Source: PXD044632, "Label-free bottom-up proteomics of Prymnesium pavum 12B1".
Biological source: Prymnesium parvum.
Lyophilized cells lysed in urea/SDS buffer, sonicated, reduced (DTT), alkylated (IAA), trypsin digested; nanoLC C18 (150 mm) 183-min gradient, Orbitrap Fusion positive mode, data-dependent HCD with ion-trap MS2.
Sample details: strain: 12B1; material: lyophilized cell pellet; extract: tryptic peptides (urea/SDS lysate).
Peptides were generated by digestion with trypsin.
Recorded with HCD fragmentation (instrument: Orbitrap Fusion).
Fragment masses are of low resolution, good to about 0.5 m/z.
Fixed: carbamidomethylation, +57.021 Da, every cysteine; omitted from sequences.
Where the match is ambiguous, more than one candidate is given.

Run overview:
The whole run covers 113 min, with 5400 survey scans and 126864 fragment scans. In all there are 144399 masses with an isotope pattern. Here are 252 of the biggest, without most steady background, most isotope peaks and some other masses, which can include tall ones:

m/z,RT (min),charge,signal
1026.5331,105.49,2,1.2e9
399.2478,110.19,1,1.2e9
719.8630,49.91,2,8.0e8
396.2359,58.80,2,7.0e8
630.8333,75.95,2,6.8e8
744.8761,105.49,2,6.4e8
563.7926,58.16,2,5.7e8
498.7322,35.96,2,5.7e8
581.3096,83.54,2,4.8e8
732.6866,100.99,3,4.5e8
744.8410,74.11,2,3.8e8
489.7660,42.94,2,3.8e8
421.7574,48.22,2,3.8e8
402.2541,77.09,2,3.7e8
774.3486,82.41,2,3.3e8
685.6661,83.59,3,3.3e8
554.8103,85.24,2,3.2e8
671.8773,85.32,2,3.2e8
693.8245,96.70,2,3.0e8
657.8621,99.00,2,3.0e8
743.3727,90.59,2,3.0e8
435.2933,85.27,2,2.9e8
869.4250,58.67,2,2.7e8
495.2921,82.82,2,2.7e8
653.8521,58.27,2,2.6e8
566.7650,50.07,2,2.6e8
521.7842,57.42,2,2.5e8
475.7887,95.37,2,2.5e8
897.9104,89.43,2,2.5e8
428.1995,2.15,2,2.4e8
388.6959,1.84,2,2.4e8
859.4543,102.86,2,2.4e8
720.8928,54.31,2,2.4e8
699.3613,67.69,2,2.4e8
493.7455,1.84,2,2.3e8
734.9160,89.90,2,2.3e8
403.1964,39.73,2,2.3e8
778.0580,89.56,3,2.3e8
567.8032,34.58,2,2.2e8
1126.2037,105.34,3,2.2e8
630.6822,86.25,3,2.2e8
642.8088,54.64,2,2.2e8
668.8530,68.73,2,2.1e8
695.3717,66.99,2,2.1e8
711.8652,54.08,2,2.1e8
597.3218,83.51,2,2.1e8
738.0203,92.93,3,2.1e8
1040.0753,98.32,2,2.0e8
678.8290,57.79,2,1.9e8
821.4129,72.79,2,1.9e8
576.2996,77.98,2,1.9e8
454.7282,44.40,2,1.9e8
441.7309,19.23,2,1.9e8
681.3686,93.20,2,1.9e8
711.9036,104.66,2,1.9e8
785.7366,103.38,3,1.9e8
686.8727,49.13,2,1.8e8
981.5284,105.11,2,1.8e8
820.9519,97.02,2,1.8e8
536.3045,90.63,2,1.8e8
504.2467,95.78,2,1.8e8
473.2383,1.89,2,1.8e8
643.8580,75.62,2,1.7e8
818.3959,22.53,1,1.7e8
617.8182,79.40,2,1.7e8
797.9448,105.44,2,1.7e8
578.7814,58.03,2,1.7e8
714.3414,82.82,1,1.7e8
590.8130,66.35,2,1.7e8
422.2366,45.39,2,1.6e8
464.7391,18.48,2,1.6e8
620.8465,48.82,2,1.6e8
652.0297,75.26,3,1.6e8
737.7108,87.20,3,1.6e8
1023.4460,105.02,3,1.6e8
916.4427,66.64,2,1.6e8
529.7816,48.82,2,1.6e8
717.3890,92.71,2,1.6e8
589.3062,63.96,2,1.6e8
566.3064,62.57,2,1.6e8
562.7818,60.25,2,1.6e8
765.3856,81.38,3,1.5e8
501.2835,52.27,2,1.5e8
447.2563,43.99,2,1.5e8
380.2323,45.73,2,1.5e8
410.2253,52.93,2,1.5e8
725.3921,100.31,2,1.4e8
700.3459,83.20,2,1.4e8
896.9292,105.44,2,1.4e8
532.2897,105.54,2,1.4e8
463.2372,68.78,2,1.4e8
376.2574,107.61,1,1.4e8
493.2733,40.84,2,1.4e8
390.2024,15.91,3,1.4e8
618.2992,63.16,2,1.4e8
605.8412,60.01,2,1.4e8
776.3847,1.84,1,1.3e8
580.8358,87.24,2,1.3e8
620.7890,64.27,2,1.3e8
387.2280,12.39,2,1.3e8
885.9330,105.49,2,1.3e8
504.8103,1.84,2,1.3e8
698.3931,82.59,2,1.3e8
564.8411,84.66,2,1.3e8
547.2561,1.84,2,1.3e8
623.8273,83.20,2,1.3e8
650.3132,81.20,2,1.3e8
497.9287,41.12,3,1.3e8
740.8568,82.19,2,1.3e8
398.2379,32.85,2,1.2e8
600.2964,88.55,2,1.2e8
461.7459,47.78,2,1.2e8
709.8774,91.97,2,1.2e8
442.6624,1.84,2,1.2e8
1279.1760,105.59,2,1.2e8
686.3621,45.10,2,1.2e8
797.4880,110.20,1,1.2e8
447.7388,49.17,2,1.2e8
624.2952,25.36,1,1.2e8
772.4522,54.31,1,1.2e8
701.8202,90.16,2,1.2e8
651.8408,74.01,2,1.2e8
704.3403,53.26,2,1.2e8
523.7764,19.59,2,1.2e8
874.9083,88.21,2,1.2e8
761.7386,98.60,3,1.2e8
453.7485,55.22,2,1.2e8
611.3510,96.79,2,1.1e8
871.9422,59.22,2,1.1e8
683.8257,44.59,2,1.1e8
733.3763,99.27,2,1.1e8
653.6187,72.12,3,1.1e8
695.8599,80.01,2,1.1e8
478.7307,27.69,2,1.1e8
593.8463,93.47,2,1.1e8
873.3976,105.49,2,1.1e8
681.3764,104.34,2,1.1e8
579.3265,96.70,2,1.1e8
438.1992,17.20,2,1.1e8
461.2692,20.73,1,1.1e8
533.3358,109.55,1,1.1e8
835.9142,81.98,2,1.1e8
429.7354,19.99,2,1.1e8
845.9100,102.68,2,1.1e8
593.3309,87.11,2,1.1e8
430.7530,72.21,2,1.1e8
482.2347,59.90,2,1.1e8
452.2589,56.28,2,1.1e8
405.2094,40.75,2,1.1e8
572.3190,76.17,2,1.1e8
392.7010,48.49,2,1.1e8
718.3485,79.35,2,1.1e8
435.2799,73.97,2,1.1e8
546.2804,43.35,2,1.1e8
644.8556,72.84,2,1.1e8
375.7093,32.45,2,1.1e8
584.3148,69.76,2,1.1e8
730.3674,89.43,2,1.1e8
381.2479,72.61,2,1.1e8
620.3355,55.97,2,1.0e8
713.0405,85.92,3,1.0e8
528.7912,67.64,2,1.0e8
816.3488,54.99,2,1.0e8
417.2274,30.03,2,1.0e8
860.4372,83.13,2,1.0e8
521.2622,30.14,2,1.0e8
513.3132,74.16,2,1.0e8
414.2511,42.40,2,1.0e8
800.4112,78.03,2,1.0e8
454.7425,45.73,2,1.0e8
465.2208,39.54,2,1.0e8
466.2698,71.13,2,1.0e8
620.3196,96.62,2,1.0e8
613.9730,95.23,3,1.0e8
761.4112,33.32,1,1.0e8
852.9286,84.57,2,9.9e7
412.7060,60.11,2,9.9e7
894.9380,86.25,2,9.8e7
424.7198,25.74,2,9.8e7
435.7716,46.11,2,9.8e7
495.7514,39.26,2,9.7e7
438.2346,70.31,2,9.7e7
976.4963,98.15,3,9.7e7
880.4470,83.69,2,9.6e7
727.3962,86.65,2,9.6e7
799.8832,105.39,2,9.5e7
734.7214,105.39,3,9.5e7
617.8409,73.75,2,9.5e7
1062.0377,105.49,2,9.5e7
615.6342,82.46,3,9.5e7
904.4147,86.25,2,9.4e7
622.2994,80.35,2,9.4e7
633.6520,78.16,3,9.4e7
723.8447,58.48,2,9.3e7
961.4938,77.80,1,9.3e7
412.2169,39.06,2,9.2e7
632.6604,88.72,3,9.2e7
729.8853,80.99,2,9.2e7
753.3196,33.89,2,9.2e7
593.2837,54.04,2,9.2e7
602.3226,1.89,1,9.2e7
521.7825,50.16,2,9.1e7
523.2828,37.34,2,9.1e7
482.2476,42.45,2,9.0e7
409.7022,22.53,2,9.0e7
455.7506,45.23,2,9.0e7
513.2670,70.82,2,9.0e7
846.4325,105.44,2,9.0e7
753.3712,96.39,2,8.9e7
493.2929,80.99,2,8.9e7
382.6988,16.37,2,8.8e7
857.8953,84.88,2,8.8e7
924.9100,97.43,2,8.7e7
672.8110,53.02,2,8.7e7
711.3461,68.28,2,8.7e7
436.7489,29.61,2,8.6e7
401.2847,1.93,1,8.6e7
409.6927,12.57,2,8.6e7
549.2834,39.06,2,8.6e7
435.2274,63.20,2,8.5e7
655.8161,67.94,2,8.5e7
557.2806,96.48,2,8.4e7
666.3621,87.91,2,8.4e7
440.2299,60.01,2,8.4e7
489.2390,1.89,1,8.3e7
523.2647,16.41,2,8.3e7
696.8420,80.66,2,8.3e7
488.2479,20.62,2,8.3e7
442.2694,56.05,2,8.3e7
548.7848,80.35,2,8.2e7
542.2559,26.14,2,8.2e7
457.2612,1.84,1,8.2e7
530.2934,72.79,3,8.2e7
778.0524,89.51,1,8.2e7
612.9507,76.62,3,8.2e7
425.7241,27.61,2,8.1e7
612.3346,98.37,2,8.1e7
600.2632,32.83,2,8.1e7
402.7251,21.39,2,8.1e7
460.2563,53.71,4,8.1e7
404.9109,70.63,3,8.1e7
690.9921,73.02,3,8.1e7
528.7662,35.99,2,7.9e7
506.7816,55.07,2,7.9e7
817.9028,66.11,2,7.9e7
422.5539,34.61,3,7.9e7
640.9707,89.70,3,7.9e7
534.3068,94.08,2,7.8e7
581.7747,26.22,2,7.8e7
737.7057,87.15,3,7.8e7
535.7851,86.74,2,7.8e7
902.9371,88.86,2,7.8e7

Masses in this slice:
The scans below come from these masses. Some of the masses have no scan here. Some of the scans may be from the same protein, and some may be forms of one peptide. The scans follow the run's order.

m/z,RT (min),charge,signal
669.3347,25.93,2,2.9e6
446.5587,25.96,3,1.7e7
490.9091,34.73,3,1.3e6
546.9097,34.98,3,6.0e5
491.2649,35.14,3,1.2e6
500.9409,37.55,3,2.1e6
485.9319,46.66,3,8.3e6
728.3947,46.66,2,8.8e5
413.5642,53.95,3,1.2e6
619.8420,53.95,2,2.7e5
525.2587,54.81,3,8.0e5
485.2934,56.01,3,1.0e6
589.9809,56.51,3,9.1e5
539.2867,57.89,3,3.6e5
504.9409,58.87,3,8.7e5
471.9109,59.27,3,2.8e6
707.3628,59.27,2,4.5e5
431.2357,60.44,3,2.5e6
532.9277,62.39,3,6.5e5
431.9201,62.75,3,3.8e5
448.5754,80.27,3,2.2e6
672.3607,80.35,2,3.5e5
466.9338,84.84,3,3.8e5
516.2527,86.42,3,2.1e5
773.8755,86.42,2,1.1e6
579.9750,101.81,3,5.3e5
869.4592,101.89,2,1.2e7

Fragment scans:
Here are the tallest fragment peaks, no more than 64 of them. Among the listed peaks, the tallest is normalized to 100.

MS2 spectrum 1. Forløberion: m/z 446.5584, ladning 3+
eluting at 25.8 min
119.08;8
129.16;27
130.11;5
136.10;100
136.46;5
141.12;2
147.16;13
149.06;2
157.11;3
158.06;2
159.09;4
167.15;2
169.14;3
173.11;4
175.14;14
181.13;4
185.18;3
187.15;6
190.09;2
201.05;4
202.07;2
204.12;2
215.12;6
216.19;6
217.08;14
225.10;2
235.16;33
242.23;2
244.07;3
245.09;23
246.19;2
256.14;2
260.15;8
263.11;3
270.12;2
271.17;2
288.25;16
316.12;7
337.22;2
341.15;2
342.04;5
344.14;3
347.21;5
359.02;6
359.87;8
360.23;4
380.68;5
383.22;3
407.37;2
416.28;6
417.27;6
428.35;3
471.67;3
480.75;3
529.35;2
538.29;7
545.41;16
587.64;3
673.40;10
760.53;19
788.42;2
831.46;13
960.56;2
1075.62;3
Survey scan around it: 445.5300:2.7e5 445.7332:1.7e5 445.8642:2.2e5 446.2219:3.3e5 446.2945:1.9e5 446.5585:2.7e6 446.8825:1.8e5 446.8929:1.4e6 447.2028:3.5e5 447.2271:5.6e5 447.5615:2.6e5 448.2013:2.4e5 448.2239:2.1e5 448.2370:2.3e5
What it could be:
#1 YVDEASKQEIR	secure, 99%
Labelled peaks: [(136.10, "Imm-Y"), (157.11, "y(1)-H2O"), (175.14, "y(1)"), (235.16, "a(2)"), (245.09, "b(2)-H2O"), (263.11, "b(2)"), (271.17, "y(2)-NH3"), (288.25, "y(2)"), (337.22, "y(5)++"), (380.68, "y(6)++"), (416.28, "y(7)++"), (417.27, "y(3)"), (480.75, "y(8)++"), (538.29, "y(9)++"), (545.41, "y(4)"), (673.40, "y(5)"), (760.53, "y(6)"), (831.46, "y(7)"), (960.56, "y(8)"), (1075.62, "y(9)")]

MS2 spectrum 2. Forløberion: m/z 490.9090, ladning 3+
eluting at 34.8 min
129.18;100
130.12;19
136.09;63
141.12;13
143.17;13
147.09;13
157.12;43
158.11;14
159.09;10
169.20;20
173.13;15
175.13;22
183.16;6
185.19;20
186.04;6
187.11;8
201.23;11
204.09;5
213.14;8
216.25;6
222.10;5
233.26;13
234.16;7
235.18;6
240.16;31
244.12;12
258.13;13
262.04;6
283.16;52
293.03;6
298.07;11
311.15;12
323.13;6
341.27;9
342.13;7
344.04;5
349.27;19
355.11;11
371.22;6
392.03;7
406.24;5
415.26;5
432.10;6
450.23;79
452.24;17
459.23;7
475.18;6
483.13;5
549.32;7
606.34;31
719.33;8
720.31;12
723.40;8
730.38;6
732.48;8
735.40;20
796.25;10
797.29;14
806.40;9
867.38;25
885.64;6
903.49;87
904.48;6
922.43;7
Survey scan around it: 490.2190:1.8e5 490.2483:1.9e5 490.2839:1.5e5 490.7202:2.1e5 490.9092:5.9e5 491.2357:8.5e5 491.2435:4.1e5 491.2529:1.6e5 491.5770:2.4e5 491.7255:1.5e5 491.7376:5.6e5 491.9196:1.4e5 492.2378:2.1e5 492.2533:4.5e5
What it could be:
#1 FYEKPAEGVTSSR	secure, 99%
Labelled peaks: [(136.09, "Imm-Y"), (157.12, "y(1)-H2O"), (175.13, "y(1)"), (244.12, "y(2)-H2O"), (262.04, "y(2)"), (283.16, "a(2)"), (311.15, "b(2)"), (349.27, "y(3)"), (450.23, "y(4)"), (452.24, "y(9)++"), (549.32, "y(5)"), (606.34, "y(6)"), (719.33, "b(6)-NH3"), (735.40, "y(7)"), (806.40, "y(8)"), (903.49, "y(9)"), (922.43, "b(8)")]

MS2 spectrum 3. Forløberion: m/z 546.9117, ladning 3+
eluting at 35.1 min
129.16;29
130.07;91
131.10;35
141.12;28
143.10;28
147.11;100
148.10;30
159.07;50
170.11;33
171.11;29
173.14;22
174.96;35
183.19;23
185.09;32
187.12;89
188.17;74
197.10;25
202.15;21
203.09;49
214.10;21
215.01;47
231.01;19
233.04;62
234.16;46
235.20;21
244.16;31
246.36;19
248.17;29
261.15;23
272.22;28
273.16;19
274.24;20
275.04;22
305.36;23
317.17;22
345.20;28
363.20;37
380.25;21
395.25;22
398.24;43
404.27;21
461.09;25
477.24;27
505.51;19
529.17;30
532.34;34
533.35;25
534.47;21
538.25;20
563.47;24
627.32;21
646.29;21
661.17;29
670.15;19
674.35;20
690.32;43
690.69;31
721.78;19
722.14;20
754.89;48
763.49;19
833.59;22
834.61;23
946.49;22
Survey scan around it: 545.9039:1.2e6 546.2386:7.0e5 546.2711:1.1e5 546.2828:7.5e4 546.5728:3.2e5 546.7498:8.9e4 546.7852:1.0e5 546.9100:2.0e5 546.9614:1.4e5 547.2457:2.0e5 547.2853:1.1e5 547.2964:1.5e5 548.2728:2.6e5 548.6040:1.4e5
What it could be:
#1 MESSDGRGEDDLTVK	secure, 99%
Labelled peaks: [(129.16, "y(1)-H2O"), (147.11, "y(1)"), (233.04, "a(2)"), (246.36, "y(2)"), (261.15, "b(2)"), (646.29, "y(12)++"), (690.32, "y(6)"), (763.49, "b(7)")]

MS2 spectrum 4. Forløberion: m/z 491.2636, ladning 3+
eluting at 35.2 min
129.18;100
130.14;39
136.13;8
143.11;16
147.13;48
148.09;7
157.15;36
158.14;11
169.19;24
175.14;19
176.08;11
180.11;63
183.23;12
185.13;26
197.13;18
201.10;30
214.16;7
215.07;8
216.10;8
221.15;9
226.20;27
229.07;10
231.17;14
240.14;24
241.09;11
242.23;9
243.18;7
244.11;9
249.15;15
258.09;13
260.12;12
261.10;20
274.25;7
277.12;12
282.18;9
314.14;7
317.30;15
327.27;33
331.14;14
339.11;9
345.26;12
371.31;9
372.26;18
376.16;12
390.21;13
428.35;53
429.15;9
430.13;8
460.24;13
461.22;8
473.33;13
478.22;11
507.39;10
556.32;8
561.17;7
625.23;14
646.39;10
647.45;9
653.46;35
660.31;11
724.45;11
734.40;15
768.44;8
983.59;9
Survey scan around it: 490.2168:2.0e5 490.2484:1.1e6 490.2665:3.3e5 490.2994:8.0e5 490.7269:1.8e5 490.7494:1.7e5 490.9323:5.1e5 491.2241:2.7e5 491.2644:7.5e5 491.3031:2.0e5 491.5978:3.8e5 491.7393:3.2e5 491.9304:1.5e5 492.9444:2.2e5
What it could be:
#1 LM[Oxidation]EVSQDPKPAIK	secure, 99%
Labelled peaks: [(129.18, "y(1)-H2O"), (147.13, "y(1)"), (260.12, "y(2)"), (261.10, "b(2)"), (314.14, "y(3)-NH3"), (327.27, "y(6)++"), (331.14, "y(3)"), (390.21, "b(3)"), (428.35, "y(4)"), (429.15, "y(4) M+1"), (556.32, "y(5)"), (653.46, "y(6)"), (768.44, "y(7)"), (983.59, "y(9)")]

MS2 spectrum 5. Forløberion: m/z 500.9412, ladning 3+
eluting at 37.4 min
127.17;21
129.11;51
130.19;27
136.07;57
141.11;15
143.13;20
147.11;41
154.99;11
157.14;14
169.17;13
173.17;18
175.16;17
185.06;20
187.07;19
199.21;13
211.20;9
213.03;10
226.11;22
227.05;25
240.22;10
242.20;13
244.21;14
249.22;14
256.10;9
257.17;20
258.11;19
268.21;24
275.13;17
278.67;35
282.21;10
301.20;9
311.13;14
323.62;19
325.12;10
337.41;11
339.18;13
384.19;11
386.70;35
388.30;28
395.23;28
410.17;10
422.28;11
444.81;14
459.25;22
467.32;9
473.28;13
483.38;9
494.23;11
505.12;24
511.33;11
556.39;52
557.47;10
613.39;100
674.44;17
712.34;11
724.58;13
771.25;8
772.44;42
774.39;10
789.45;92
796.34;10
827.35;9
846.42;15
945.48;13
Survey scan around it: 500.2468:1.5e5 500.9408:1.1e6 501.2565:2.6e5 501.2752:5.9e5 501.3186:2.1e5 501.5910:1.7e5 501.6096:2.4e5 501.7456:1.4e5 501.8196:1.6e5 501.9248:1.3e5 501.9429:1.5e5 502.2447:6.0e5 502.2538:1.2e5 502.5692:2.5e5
What it could be:
#1 KRPEYDVGPALQK	secure, 99%
Labelled peaks: [(129.11, "y(1)-H2O"), (136.07, "Imm-Y"), (143.13, "b(2)++"), (147.11, "y(1)"), (257.17, "y(2)-H2O or a(2)"), (268.21, "b(2)-NH3"), (275.13, "y(2)"), (278.67, "y(5)++"), (388.30, "y(3)"), (395.23, "b(6)++"), (444.81, "b(7)++"), (459.25, "y(4)"), (473.28, "b(8)++"), (511.33, "b(4)"), (556.39, "y(5)"), (613.39, "y(6)"), (674.44, "b(5)"), (789.45, "b(6)"), (945.48, "b(8)")]

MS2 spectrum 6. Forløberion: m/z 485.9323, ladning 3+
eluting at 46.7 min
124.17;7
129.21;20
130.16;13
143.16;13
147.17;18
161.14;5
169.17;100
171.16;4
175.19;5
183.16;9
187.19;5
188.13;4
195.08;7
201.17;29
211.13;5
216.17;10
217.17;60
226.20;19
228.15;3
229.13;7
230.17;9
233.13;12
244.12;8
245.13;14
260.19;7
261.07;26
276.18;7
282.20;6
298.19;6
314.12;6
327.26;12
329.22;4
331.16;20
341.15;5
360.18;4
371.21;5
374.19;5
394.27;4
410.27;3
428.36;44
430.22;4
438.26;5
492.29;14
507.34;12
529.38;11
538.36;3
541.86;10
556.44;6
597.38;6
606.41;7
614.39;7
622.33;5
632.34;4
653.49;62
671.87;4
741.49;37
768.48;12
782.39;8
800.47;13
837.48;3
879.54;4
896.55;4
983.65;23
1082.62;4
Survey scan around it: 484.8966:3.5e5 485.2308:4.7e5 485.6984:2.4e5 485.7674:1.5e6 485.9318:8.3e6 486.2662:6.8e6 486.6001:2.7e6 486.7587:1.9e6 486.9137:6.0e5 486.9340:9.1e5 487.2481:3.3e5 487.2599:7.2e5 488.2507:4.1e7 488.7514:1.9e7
Compared with scan 4, this peptide measures about 15.99 Da lighter. Recurring here: scan 4's y(2), y(3), y(4), y(5), y(6), y(6)++, y(7) and y(9). Shifted by that mass: that scan's b(2) to 245.13, b(3) to 374.19.
What it could be:
#1 LMEVSQDPKPAIK	secure, 99%
Labelled peaks: [(129.21, "y(1)-H2O"), (147.17, "y(1)"), (217.17, "a(2)"), (245.13, "b(2)"), (260.19, "y(2)"), (327.26, "y(6)++"), (331.16, "y(3)"), (374.19, "b(3)"), (428.36, "y(4)"), (492.29, "y(9)++"), (541.86, "y(10)++"), (556.44, "y(5)"), (597.38, "y(11)-H2O++"), (606.41, "y(11)++"), (653.49, "y(6)"), (671.87, "y(12)++"), (768.48, "y(7)"), (879.54, "y(8)-NH3"), (896.55, "y(8)"), (983.65, "y(9)"), (1082.62, "y(10)")]

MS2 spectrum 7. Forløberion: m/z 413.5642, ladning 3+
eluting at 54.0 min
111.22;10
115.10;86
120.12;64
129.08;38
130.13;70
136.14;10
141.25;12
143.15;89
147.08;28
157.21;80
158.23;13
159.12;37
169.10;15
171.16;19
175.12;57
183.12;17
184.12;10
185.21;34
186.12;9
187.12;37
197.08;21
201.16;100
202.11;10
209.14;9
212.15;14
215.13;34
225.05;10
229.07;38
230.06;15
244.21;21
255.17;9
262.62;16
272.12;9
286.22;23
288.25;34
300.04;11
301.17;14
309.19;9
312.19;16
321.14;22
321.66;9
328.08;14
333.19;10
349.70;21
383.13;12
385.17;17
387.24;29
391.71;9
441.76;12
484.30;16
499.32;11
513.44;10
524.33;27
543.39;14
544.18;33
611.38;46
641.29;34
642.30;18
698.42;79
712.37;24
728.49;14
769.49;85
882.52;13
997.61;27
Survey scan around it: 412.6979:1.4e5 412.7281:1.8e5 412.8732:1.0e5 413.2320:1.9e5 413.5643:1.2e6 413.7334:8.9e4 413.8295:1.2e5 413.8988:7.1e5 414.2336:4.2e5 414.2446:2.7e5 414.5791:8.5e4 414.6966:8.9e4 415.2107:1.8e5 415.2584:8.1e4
What it could be:
#1 AAVDLASSHVLR	secure, 99%
Labelled peaks: [(115.10, "a(2)"), (143.15, "b(2)"), (157.21, "y(1)-H2O"), (175.12, "y(1)"), (288.25, "y(2)"), (385.17, "y(7)++"), (387.24, "y(3)"), (441.76, "y(8)++"), (499.32, "y(9)++"), (524.33, "y(4)"), (611.38, "y(5)"), (698.42, "y(6)"), (769.49, "y(7)"), (882.52, "y(8)"), (997.61, "y(9)")]

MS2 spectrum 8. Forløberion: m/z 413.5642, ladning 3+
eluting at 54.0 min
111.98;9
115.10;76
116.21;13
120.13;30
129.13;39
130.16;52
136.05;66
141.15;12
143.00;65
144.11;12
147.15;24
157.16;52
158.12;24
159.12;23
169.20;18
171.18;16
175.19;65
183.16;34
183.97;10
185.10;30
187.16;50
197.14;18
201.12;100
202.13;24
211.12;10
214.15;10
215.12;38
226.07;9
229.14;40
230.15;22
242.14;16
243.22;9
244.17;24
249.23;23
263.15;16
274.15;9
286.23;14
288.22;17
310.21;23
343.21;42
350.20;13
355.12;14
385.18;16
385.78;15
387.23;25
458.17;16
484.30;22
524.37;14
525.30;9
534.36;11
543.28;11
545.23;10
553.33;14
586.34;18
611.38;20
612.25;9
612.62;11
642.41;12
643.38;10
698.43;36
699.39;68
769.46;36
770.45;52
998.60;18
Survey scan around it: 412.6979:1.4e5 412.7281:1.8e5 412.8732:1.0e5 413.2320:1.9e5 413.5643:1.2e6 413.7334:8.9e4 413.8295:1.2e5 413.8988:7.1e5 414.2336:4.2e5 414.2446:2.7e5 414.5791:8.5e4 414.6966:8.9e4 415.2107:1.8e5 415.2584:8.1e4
Same precursor as scan 7 and at about the same time. Shared peaks include scan 7's y(1), y(2), y(3), y(4), y(5), y(6), y(7) and y(7)++.
What it could be:
#1 AAVDLASSHVLR	secure, 99%
Labelled peaks: [(115.10, "a(2)"), (143.00, "b(2)"), (157.16, "y(1)-H2O"), (175.19, "y(1)"), (214.15, "a(3)"), (242.14, "b(3)"), (288.22, "y(2)"), (350.20, "y(6)++"), (385.18, "y(7)++"), (387.23, "y(3)"), (524.37, "y(4)"), (611.38, "y(5)"), (612.25, "y(5) M+1"), (698.43, "y(6)"), (769.46, "y(7)")]

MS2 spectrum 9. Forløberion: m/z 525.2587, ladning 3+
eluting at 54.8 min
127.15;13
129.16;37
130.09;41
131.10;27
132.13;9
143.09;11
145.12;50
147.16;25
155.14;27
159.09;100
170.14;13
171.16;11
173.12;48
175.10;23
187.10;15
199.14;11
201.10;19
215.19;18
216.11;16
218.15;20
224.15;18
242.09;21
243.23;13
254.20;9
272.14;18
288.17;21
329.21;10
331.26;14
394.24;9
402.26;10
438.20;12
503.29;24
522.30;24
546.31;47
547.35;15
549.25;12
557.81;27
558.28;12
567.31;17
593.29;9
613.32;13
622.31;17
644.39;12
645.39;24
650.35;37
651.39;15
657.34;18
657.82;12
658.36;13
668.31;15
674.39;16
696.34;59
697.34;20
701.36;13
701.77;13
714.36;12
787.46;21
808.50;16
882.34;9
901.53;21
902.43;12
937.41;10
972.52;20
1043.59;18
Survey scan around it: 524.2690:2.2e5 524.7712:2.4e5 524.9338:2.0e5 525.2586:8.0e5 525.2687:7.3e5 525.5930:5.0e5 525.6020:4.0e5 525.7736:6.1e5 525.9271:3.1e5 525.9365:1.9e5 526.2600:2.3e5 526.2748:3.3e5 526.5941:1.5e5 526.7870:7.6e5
What it could be:
#1 ATSAEAAANHFTNIR	secure, 99%
Labelled peaks: [(145.12, "a(2)"), (155.14, "b(2)-H2O"), (173.12, "b(2)"), (175.10, "y(1)"), (242.09, "b(3)-H2O"), (288.17, "y(2)"), (331.26, "b(4)"), (394.24, "b(9)++ or y(6)++"), (402.26, "y(3)"), (503.29, "y(4)"), (522.30, "y(9)++"), (557.81, "y(10)++"), (622.31, "y(11)++"), (650.35, "y(5)"), (651.39, "y(5) M+1"), (657.82, "y(12)++"), (701.36, "y(13)++"), (787.46, "y(6)"), (901.53, "y(7)"), (902.43, "y(7) M+1"), (972.52, "y(8)"), (1043.59, "y(9)")]

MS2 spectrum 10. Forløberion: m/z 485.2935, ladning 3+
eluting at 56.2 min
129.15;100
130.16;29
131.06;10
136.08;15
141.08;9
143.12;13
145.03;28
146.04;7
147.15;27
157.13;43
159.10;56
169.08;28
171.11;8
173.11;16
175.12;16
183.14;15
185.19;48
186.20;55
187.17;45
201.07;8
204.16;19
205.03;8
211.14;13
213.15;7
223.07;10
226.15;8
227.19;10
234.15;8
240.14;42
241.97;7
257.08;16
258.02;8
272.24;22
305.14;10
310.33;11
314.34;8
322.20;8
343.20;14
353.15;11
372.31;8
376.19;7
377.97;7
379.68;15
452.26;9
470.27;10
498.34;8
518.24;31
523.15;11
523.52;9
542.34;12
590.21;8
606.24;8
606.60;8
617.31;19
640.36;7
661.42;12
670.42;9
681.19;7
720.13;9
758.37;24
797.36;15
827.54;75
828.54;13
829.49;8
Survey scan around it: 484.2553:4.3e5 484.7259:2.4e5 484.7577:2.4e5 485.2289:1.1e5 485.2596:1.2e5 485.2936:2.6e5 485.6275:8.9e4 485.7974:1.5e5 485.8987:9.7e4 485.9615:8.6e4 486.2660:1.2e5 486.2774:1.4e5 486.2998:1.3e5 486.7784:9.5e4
What it could be:
#1 VSALAGKPLVAAATGK	secure, 99%
Labelled peaks: [(129.15, "y(1)-H2O"), (147.15, "y(1)"), (159.10, "a(2)"), (169.08, "b(2)-H2O"), (186.20, "y(2)-H2O"), (204.16, "y(2)"), (240.14, "b(3)-H2O"), (305.14, "y(3)"), (314.34, "b(7)++"), (376.19, "y(4)"), (518.24, "y(6)"), (542.34, "y(12)++"), (617.31, "y(7)"), (827.54, "y(9)"), (828.54, "y(9) M+1")]

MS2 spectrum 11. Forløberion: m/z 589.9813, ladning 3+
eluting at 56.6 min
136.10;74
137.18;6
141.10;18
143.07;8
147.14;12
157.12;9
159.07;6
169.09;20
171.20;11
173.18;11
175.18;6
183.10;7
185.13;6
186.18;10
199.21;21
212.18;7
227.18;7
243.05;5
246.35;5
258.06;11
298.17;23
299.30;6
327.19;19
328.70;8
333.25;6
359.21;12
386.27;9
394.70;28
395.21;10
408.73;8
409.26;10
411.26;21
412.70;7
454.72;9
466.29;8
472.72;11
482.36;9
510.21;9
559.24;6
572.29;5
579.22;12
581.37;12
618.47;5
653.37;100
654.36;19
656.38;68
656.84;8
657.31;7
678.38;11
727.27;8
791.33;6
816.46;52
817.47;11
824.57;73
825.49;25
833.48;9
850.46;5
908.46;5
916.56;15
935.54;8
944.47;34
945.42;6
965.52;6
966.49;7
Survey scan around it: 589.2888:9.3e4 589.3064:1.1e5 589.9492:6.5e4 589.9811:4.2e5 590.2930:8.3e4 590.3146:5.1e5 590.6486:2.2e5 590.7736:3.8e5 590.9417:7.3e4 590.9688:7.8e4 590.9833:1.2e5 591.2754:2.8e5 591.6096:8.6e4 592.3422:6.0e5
What it could be:
#1 VARPNDYQPAPAELVK	secure, 99%
Labelled peaks: [(136.10, "Imm-Y"), (143.07, "a(2)"), (147.14, "y(1)"), (171.20, "b(2)"), (246.35, "y(2)"), (327.19, "b(3)"), (328.70, "y(6)++"), (359.21, "y(3)"), (408.73, "b(7)++"), (412.70, "y(8)++"), (472.72, "b(8)++"), (559.24, "y(5)"), (653.37, "b(6)"), (654.36, "b(6) M+1"), (656.38, "y(6)"), (816.46, "b(7)"), (817.47, "b(7) M+1"), (824.57, "y(8)"), (825.49, "y(8) M+1"), (935.54, "y(9)-NH3"), (944.47, "b(8)"), (945.42, "b(8) M+1")]

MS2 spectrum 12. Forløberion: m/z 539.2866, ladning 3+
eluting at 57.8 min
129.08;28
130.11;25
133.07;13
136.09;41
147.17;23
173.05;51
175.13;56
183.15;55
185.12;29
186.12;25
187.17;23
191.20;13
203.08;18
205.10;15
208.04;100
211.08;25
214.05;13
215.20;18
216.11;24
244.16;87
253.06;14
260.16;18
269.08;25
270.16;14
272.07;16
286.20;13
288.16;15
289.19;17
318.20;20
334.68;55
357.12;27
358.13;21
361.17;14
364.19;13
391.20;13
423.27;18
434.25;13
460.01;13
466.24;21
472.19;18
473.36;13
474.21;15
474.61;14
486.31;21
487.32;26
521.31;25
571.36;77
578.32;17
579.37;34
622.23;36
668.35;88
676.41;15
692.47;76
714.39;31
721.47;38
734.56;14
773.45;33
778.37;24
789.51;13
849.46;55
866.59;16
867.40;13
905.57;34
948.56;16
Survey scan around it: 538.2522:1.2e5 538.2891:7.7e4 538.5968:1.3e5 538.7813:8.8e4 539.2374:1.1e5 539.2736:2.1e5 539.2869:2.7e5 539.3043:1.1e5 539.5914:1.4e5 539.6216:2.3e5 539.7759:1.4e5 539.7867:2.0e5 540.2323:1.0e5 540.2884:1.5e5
What it could be:
#1 GLQAHAEAAVPPLGER	probable, 95%
Labelled peaks: [(175.13, "y(1)"), (286.20, "y(2)-H2O or y(5)++"), (334.68, "y(6)++"), (361.17, "y(3)"), (474.21, "y(4)"), (571.36, "y(5)"), (578.32, "b(6)"), (668.35, "y(6)"), (721.47, "b(15)++"), (778.37, "b(8)"), (849.46, "b(9)"), (948.56, "b(10)")]

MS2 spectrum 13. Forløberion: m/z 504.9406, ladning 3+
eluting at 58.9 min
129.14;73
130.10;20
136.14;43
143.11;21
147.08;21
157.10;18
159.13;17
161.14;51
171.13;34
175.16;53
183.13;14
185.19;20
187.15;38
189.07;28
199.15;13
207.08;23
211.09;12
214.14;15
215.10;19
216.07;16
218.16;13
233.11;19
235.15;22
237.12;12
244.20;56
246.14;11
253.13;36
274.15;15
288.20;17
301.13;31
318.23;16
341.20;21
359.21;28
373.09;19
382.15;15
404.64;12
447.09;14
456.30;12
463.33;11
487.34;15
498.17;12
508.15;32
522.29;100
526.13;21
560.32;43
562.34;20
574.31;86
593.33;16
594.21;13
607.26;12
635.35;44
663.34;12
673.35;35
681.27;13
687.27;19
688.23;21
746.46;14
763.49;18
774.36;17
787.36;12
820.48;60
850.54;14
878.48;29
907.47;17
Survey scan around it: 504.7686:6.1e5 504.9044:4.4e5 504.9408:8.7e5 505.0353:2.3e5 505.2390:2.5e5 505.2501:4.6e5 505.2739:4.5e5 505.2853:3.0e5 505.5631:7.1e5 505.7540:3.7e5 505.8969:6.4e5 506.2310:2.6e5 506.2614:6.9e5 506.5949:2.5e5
What it could be:
#1 VKGGGYTSQIYAIR	secure, 99%
Labelled peaks: [(136.14, "Imm-Y"), (143.11, "b(3)++"), (157.10, "y(1)-H2O"), (175.16, "y(1)"), (211.09, "b(2)-NH3"), (288.20, "y(2)"), (318.23, "y(5)++"), (341.20, "y(3)-H2O"), (359.21, "y(3)"), (487.34, "b(10)-H2O++"), (522.29, "y(4)"), (562.34, "b(6)"), (635.35, "y(5)"), (663.34, "b(7)"), (746.46, "y(6)-NH3"), (763.49, "y(6)"), (850.54, "y(7)"), (878.48, "b(9)")]

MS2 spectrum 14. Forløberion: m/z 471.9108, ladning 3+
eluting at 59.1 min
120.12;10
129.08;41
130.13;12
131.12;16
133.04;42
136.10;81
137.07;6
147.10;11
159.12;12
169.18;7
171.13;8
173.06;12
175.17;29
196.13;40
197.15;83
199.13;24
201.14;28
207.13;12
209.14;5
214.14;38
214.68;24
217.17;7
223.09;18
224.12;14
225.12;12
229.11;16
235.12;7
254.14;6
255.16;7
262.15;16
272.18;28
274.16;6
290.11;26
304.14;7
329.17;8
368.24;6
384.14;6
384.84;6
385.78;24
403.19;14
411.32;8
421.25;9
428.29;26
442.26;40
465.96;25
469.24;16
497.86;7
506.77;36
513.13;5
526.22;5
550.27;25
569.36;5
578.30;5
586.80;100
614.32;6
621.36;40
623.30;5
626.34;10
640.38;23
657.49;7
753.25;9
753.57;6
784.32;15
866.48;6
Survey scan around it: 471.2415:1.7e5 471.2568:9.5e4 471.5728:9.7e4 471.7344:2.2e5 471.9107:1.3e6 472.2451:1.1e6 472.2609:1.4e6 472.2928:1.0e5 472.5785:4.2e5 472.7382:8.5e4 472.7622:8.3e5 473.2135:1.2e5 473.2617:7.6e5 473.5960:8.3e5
What it could be:
#1 QICELLNDRPR	secure, 99%
Labelled peaks: [(175.17, "y(1)"), (214.14, "a(2)"), (214.68, "y(3)++"), (254.14, "y(2)-H2O"), (255.16, "y(2)-NH3"), (272.18, "y(2)"), (329.17, "y(5)++"), (384.14, "b(3)-H2O"), (385.78, "y(6)++"), (411.32, "y(3)-NH3"), (428.29, "y(3)"), (442.26, "y(7)++"), (465.96, "parent-H2O+++"), (497.86, "y(8)-H2O++"), (506.77, "y(8)++"), (513.13, "b(4)-H2O"), (526.22, "y(4)-NH3"), (586.80, "y(9)++"), (626.34, "b(5)-H2O"), (657.49, "y(5)"), (866.48, "y(7)-NH3")]

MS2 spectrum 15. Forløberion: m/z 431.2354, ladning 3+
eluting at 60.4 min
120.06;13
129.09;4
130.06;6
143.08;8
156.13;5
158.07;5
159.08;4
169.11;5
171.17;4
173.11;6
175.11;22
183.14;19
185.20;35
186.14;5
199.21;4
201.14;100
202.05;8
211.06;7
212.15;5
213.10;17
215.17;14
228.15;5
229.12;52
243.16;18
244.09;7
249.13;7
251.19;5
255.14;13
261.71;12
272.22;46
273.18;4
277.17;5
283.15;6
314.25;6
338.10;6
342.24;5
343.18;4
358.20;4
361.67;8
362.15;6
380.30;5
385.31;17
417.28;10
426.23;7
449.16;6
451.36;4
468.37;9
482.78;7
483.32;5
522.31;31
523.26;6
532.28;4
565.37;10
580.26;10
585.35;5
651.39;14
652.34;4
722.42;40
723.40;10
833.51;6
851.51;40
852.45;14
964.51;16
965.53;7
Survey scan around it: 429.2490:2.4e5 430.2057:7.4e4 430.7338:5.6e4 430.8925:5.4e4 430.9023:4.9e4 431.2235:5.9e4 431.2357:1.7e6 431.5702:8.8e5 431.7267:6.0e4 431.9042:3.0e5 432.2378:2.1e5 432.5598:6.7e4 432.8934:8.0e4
What it could be:
#1 VEVLEAEHLPR	secure, 99%
Labelled peaks: [(158.07, "y(1)-NH3"), (175.11, "y(1)"), (201.14, "a(2)"), (229.12, "b(2)"), (255.14, "y(2)-NH3"), (261.71, "y(4)++"), (272.22, "y(2)"), (361.67, "y(6)++"), (385.31, "y(3)"), (417.28, "y(7)-H2O++"), (426.23, "y(7)++"), (482.78, "y(8)++"), (522.31, "y(4)"), (523.26, "y(4) M+1"), (532.28, "y(9)++"), (651.39, "y(5)"), (652.34, "y(5) M+1"), (722.42, "y(6)"), (723.40, "y(6) M+1"), (851.51, "y(7)"), (852.45, "y(7) M+1"), (964.51, "y(8)"), (965.53, "y(8) M+1")]

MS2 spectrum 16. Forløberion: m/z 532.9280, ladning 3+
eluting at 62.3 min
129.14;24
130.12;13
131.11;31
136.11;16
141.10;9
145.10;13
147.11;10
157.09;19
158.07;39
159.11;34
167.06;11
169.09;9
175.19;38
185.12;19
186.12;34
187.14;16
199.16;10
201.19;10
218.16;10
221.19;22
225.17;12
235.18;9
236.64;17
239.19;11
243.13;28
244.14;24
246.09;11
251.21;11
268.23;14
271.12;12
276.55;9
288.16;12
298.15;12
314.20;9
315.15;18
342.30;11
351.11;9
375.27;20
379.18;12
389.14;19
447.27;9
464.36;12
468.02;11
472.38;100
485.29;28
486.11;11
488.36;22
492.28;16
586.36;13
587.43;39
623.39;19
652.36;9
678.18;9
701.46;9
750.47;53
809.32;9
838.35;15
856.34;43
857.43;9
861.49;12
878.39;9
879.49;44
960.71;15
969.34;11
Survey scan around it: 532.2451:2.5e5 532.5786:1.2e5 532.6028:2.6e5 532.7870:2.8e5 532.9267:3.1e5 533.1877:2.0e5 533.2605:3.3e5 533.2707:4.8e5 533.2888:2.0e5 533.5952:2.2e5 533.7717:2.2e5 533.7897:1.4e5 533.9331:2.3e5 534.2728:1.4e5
What it could be:
#1 GAIHLMGESNDPSLR	secure, 99%
Labelled peaks: [(129.14, "b(2)"), (175.19, "y(1)"), (288.16, "y(2)"), (375.27, "y(3)"), (379.18, "b(4)"), (464.36, "a(5)"), (472.38, "y(4)"), (492.28, "b(5)"), (587.43, "y(5)"), (623.39, "b(6)"), (701.46, "y(6)")]

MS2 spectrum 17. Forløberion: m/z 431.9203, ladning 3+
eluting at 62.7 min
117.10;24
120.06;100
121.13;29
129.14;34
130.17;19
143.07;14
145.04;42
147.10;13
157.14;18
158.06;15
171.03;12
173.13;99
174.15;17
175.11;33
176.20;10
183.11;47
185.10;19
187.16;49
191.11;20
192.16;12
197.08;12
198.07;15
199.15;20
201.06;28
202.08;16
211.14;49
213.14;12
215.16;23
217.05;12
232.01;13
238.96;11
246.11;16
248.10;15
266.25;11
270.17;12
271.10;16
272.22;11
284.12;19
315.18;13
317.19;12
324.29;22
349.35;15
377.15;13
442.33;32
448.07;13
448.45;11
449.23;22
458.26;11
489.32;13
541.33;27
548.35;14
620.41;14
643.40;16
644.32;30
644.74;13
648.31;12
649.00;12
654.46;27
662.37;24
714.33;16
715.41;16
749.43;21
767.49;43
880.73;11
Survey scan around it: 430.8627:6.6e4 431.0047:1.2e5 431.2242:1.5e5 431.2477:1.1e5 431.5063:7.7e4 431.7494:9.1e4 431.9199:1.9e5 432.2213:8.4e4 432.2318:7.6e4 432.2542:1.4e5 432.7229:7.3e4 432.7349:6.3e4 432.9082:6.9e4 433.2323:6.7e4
What it could be:
#1 GSATPLLLVGTHK	secure, 99%
Labelled peaks: [(117.10, "a(2)"), (129.14, "y(1)-H2O"), (145.04, "b(2)"), (147.10, "y(1)"), (198.07, "b(3)-H2O"), (284.12, "y(2)"), (317.19, "b(4)"), (377.15, "b(8)++"), (442.33, "y(4)"), (489.32, "y(9)++"), (541.33, "y(5)"), (654.46, "y(6)"), (767.49, "y(7)")]

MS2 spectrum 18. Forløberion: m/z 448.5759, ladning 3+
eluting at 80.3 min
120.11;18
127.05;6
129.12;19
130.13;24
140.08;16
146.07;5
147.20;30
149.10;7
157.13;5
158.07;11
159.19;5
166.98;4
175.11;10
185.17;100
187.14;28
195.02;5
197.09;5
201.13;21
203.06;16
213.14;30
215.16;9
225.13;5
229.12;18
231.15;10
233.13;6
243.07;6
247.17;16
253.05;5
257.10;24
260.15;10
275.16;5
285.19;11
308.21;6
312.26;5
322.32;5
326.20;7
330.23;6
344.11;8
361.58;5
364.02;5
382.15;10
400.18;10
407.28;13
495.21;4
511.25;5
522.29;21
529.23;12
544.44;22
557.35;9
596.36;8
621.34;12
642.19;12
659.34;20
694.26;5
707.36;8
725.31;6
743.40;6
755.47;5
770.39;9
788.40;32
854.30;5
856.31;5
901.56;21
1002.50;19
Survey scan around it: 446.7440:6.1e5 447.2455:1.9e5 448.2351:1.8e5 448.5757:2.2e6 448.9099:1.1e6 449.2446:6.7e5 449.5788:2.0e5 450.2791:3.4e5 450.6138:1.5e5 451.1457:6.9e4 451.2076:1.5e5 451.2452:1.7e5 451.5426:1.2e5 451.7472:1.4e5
What it could be:
#1 LVETLEDHFLK	secure, 99%
Labelled peaks: [(120.11, "Imm-F"), (129.12, "y(1)-H2O"), (130.13, "y(1)-NH3"), (147.20, "y(1)"), (185.17, "a(2)"), (213.14, "b(2)"), (260.15, "y(2)"), (330.23, "y(5)++"), (407.28, "y(3)"), (544.44, "y(4)"), (557.35, "y(9)-H2O++"), (659.34, "y(5)"), (770.39, "y(6)-H2O"), (788.40, "y(6)"), (901.56, "y(7)"), (1002.50, "y(8)")]

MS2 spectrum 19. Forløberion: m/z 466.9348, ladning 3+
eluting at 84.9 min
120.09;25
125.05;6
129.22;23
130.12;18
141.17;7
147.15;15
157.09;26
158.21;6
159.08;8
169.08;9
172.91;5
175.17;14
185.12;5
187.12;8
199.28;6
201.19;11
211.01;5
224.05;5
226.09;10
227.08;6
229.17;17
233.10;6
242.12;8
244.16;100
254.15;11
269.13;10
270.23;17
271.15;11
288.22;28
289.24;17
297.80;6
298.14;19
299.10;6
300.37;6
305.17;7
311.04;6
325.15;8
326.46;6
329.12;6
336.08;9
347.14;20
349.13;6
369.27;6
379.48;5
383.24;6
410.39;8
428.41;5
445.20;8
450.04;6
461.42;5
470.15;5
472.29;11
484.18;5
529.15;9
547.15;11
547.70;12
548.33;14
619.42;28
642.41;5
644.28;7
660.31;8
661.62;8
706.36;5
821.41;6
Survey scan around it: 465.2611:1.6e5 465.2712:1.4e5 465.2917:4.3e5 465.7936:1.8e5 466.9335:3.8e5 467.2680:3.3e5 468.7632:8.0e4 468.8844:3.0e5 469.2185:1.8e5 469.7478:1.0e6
What it could be:
#1 RTGLQHLGTFIR	uncertain, 60%
Labelled peaks: [(120.09, "Imm-F"), (157.09, "y(1)-H2O"), (175.17, "y(1)"), (270.23, "y(2)-H2O"), (288.22, "y(2)"), (298.14, "b(3)-NH3"), (347.14, "b(6)++"), (428.41, "b(4)"), (706.36, "y(6)")]

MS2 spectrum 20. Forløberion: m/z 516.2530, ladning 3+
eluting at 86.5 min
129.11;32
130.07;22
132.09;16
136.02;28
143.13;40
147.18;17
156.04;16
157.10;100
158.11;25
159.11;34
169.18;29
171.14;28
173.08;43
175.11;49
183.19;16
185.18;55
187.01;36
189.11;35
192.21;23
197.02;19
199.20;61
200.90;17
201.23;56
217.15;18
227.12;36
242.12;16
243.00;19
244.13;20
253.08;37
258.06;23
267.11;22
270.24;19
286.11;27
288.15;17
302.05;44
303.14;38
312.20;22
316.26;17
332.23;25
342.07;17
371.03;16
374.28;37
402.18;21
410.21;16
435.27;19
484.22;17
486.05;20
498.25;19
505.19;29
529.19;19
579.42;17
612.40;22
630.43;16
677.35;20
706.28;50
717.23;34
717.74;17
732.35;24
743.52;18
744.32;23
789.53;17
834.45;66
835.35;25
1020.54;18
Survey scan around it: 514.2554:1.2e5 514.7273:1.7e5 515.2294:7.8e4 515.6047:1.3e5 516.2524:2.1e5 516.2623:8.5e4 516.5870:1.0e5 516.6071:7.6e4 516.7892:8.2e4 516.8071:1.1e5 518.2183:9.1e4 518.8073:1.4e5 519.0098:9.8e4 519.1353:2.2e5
What it could be:
#1 ALDDALLESNMAGAR	secure, 99%
Labelled peaks: [(157.10, "a(2) or y(1)-H2O"), (175.11, "y(1)"), (185.18, "b(2)"), (253.08, "y(5)++"), (286.11, "y(3)-NH3"), (303.14, "y(3)"), (374.28, "y(4)"), (486.05, "b(5)"), (505.19, "y(5)"), (706.28, "y(7)")]

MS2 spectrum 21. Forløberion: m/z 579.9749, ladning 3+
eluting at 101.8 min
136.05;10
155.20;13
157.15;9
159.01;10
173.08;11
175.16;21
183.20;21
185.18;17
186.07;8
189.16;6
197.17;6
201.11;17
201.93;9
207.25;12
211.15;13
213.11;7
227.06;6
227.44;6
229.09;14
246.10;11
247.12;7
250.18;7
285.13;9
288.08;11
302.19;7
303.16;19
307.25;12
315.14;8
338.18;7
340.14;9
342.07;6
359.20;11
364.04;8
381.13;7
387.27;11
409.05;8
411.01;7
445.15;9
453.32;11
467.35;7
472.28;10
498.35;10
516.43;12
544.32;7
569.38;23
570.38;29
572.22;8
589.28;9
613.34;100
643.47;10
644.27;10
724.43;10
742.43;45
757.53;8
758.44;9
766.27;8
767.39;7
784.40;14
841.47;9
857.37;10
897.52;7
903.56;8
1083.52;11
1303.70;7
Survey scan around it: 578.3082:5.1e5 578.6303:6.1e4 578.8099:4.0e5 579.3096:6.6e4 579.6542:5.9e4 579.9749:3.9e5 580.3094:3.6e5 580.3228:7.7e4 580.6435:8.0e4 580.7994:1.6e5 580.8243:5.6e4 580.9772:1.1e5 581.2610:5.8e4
What it could be:
#1 INGCPIELVEPEVLR	secure, 99%
Labelled peaks: [(157.15, "y(1)-H2O"), (175.16, "y(1)"), (211.15, "b(2)-NH3"), (285.13, "b(3)"), (288.08, "y(2)"), (307.25, "y(5)++"), (387.27, "y(3)"), (445.15, "b(4)"), (498.35, "y(4)-H2O"), (516.43, "y(4)"), (613.34, "y(5)"), (724.43, "y(6)-H2O"), (742.43, "y(6)"), (784.40, "b(7)"), (841.47, "y(7)"), (897.52, "b(8)"), (1083.52, "y(9)")]

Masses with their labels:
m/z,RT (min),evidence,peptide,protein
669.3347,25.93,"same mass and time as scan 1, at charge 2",YVDEASKQEIR,40S ribosomal protein S16 (A0AB34J7Y0)
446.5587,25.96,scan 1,YVDEASKQEIR,40S ribosomal protein S16 (A0AB34J7Y0)
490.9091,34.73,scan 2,FYEKPAEGVTSSR,GHMP kinase N-terminal domain-containing protein (A0AB34KCB5)
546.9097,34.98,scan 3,MESSDGRGEDDLTVK,DNA-directed RNA polymerase subunit (A0AB34JXD5)
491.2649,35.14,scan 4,LM[Oxidation]EVSQDPKPAIK,ABC transporter domain-containing protein (A0AB34J6F6)
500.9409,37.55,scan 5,KRPEYDVGPALQK,ABC transporter domain-containing protein (A0AB34J6F6)
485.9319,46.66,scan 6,LMEVSQDPKPAIK,ABC transporter domain-containing protein (A0AB34J6F6)
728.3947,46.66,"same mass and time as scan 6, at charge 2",LMEVSQDPKPAIK,ABC transporter domain-containing protein (A0AB34J6F6)
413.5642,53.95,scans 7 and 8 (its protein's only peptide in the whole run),AAVDLASSHVLR,Copper transporter (A0AB34ILN1) (rests on one peptide)
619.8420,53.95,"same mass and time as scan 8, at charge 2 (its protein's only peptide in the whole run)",AAVDLASSHVLR,Copper transporter (A0AB34ILN1) (rests on one peptide)
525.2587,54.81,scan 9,ATSAEAAANHFTNIR,P-type Ca(2+) transporter (A0AB34JSQ9)
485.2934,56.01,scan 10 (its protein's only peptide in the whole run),VSALAGKPLVAAATGK,Uncharacterized protein (A0AB34J4L5) (rests on one peptide)
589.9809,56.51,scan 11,VARPNDYQPAPAELVK,RRM domain-containing protein (A0AB34JXX6)
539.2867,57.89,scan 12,GLQAHAEAAVPPLGER,"Arf-GAP with coiled-coil, ANK repeat and PH domain-containing protein 2 (A0AB34JQE3)"
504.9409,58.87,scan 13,VKGGGYTSQIYAIR,40S ribosomal protein S16 (A0AB34J7Y0)
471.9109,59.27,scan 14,QICELLNDRPR,ENTH domain-containing protein (A0AB34J237)
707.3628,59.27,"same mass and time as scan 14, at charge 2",QICELLNDRPR,ENTH domain-containing protein (A0AB34J237)
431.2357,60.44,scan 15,VEVLEAEHLPR,C2 domain-containing protein (A0AB34IRB0)
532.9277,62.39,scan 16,GAIHLMGESNDPSLR,6-phosphogluconolactonase (A0AB34JKZ1)
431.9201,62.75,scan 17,GSATPLLLVGTHK,COR domain-containing protein (A0AB34IR96)
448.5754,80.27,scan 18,LVETLEDHFLK,Calmodulin (A0AB34J7Z0)
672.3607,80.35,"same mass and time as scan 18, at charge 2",LVETLEDHFLK,Calmodulin (A0AB34J7Z0)
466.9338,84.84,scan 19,RTGLQHLGTFIR (uncertain),"inositol-polyphosphate 5-phosphatase (A0AB34IL28), if the peptide is right"
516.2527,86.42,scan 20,ALDDALLESNMAGAR,Clusterin-associated protein 1 (A0AB34JN67)
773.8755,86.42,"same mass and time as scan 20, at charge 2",ALDDALLESNMAGAR,Clusterin-associated protein 1 (A0AB34JN67)
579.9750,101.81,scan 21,INGCPIELVEPEVLR,40S ribosomal protein S16 (A0AB34J7Y0)
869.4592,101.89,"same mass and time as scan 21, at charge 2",INGCPIELVEPEVLR,40S ribosomal protein S16 (A0AB34J7Y0)

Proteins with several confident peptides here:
- Scans 1, 13 and 21: 3 peptides of 40S ribosomal protein S16 (AB1Y20_002025, A0AB34J7Y0). These scans cover residues 28-42, 66-79 and 93-103 of its 140 residues.
- Scans 4, 5 and 6: 2 peptides of ABC transporter domain-containing protein (AB1Y20_005507, A0AB34J6F6). These scans cover residues 155-167 and 823-835 of its 1045 residues.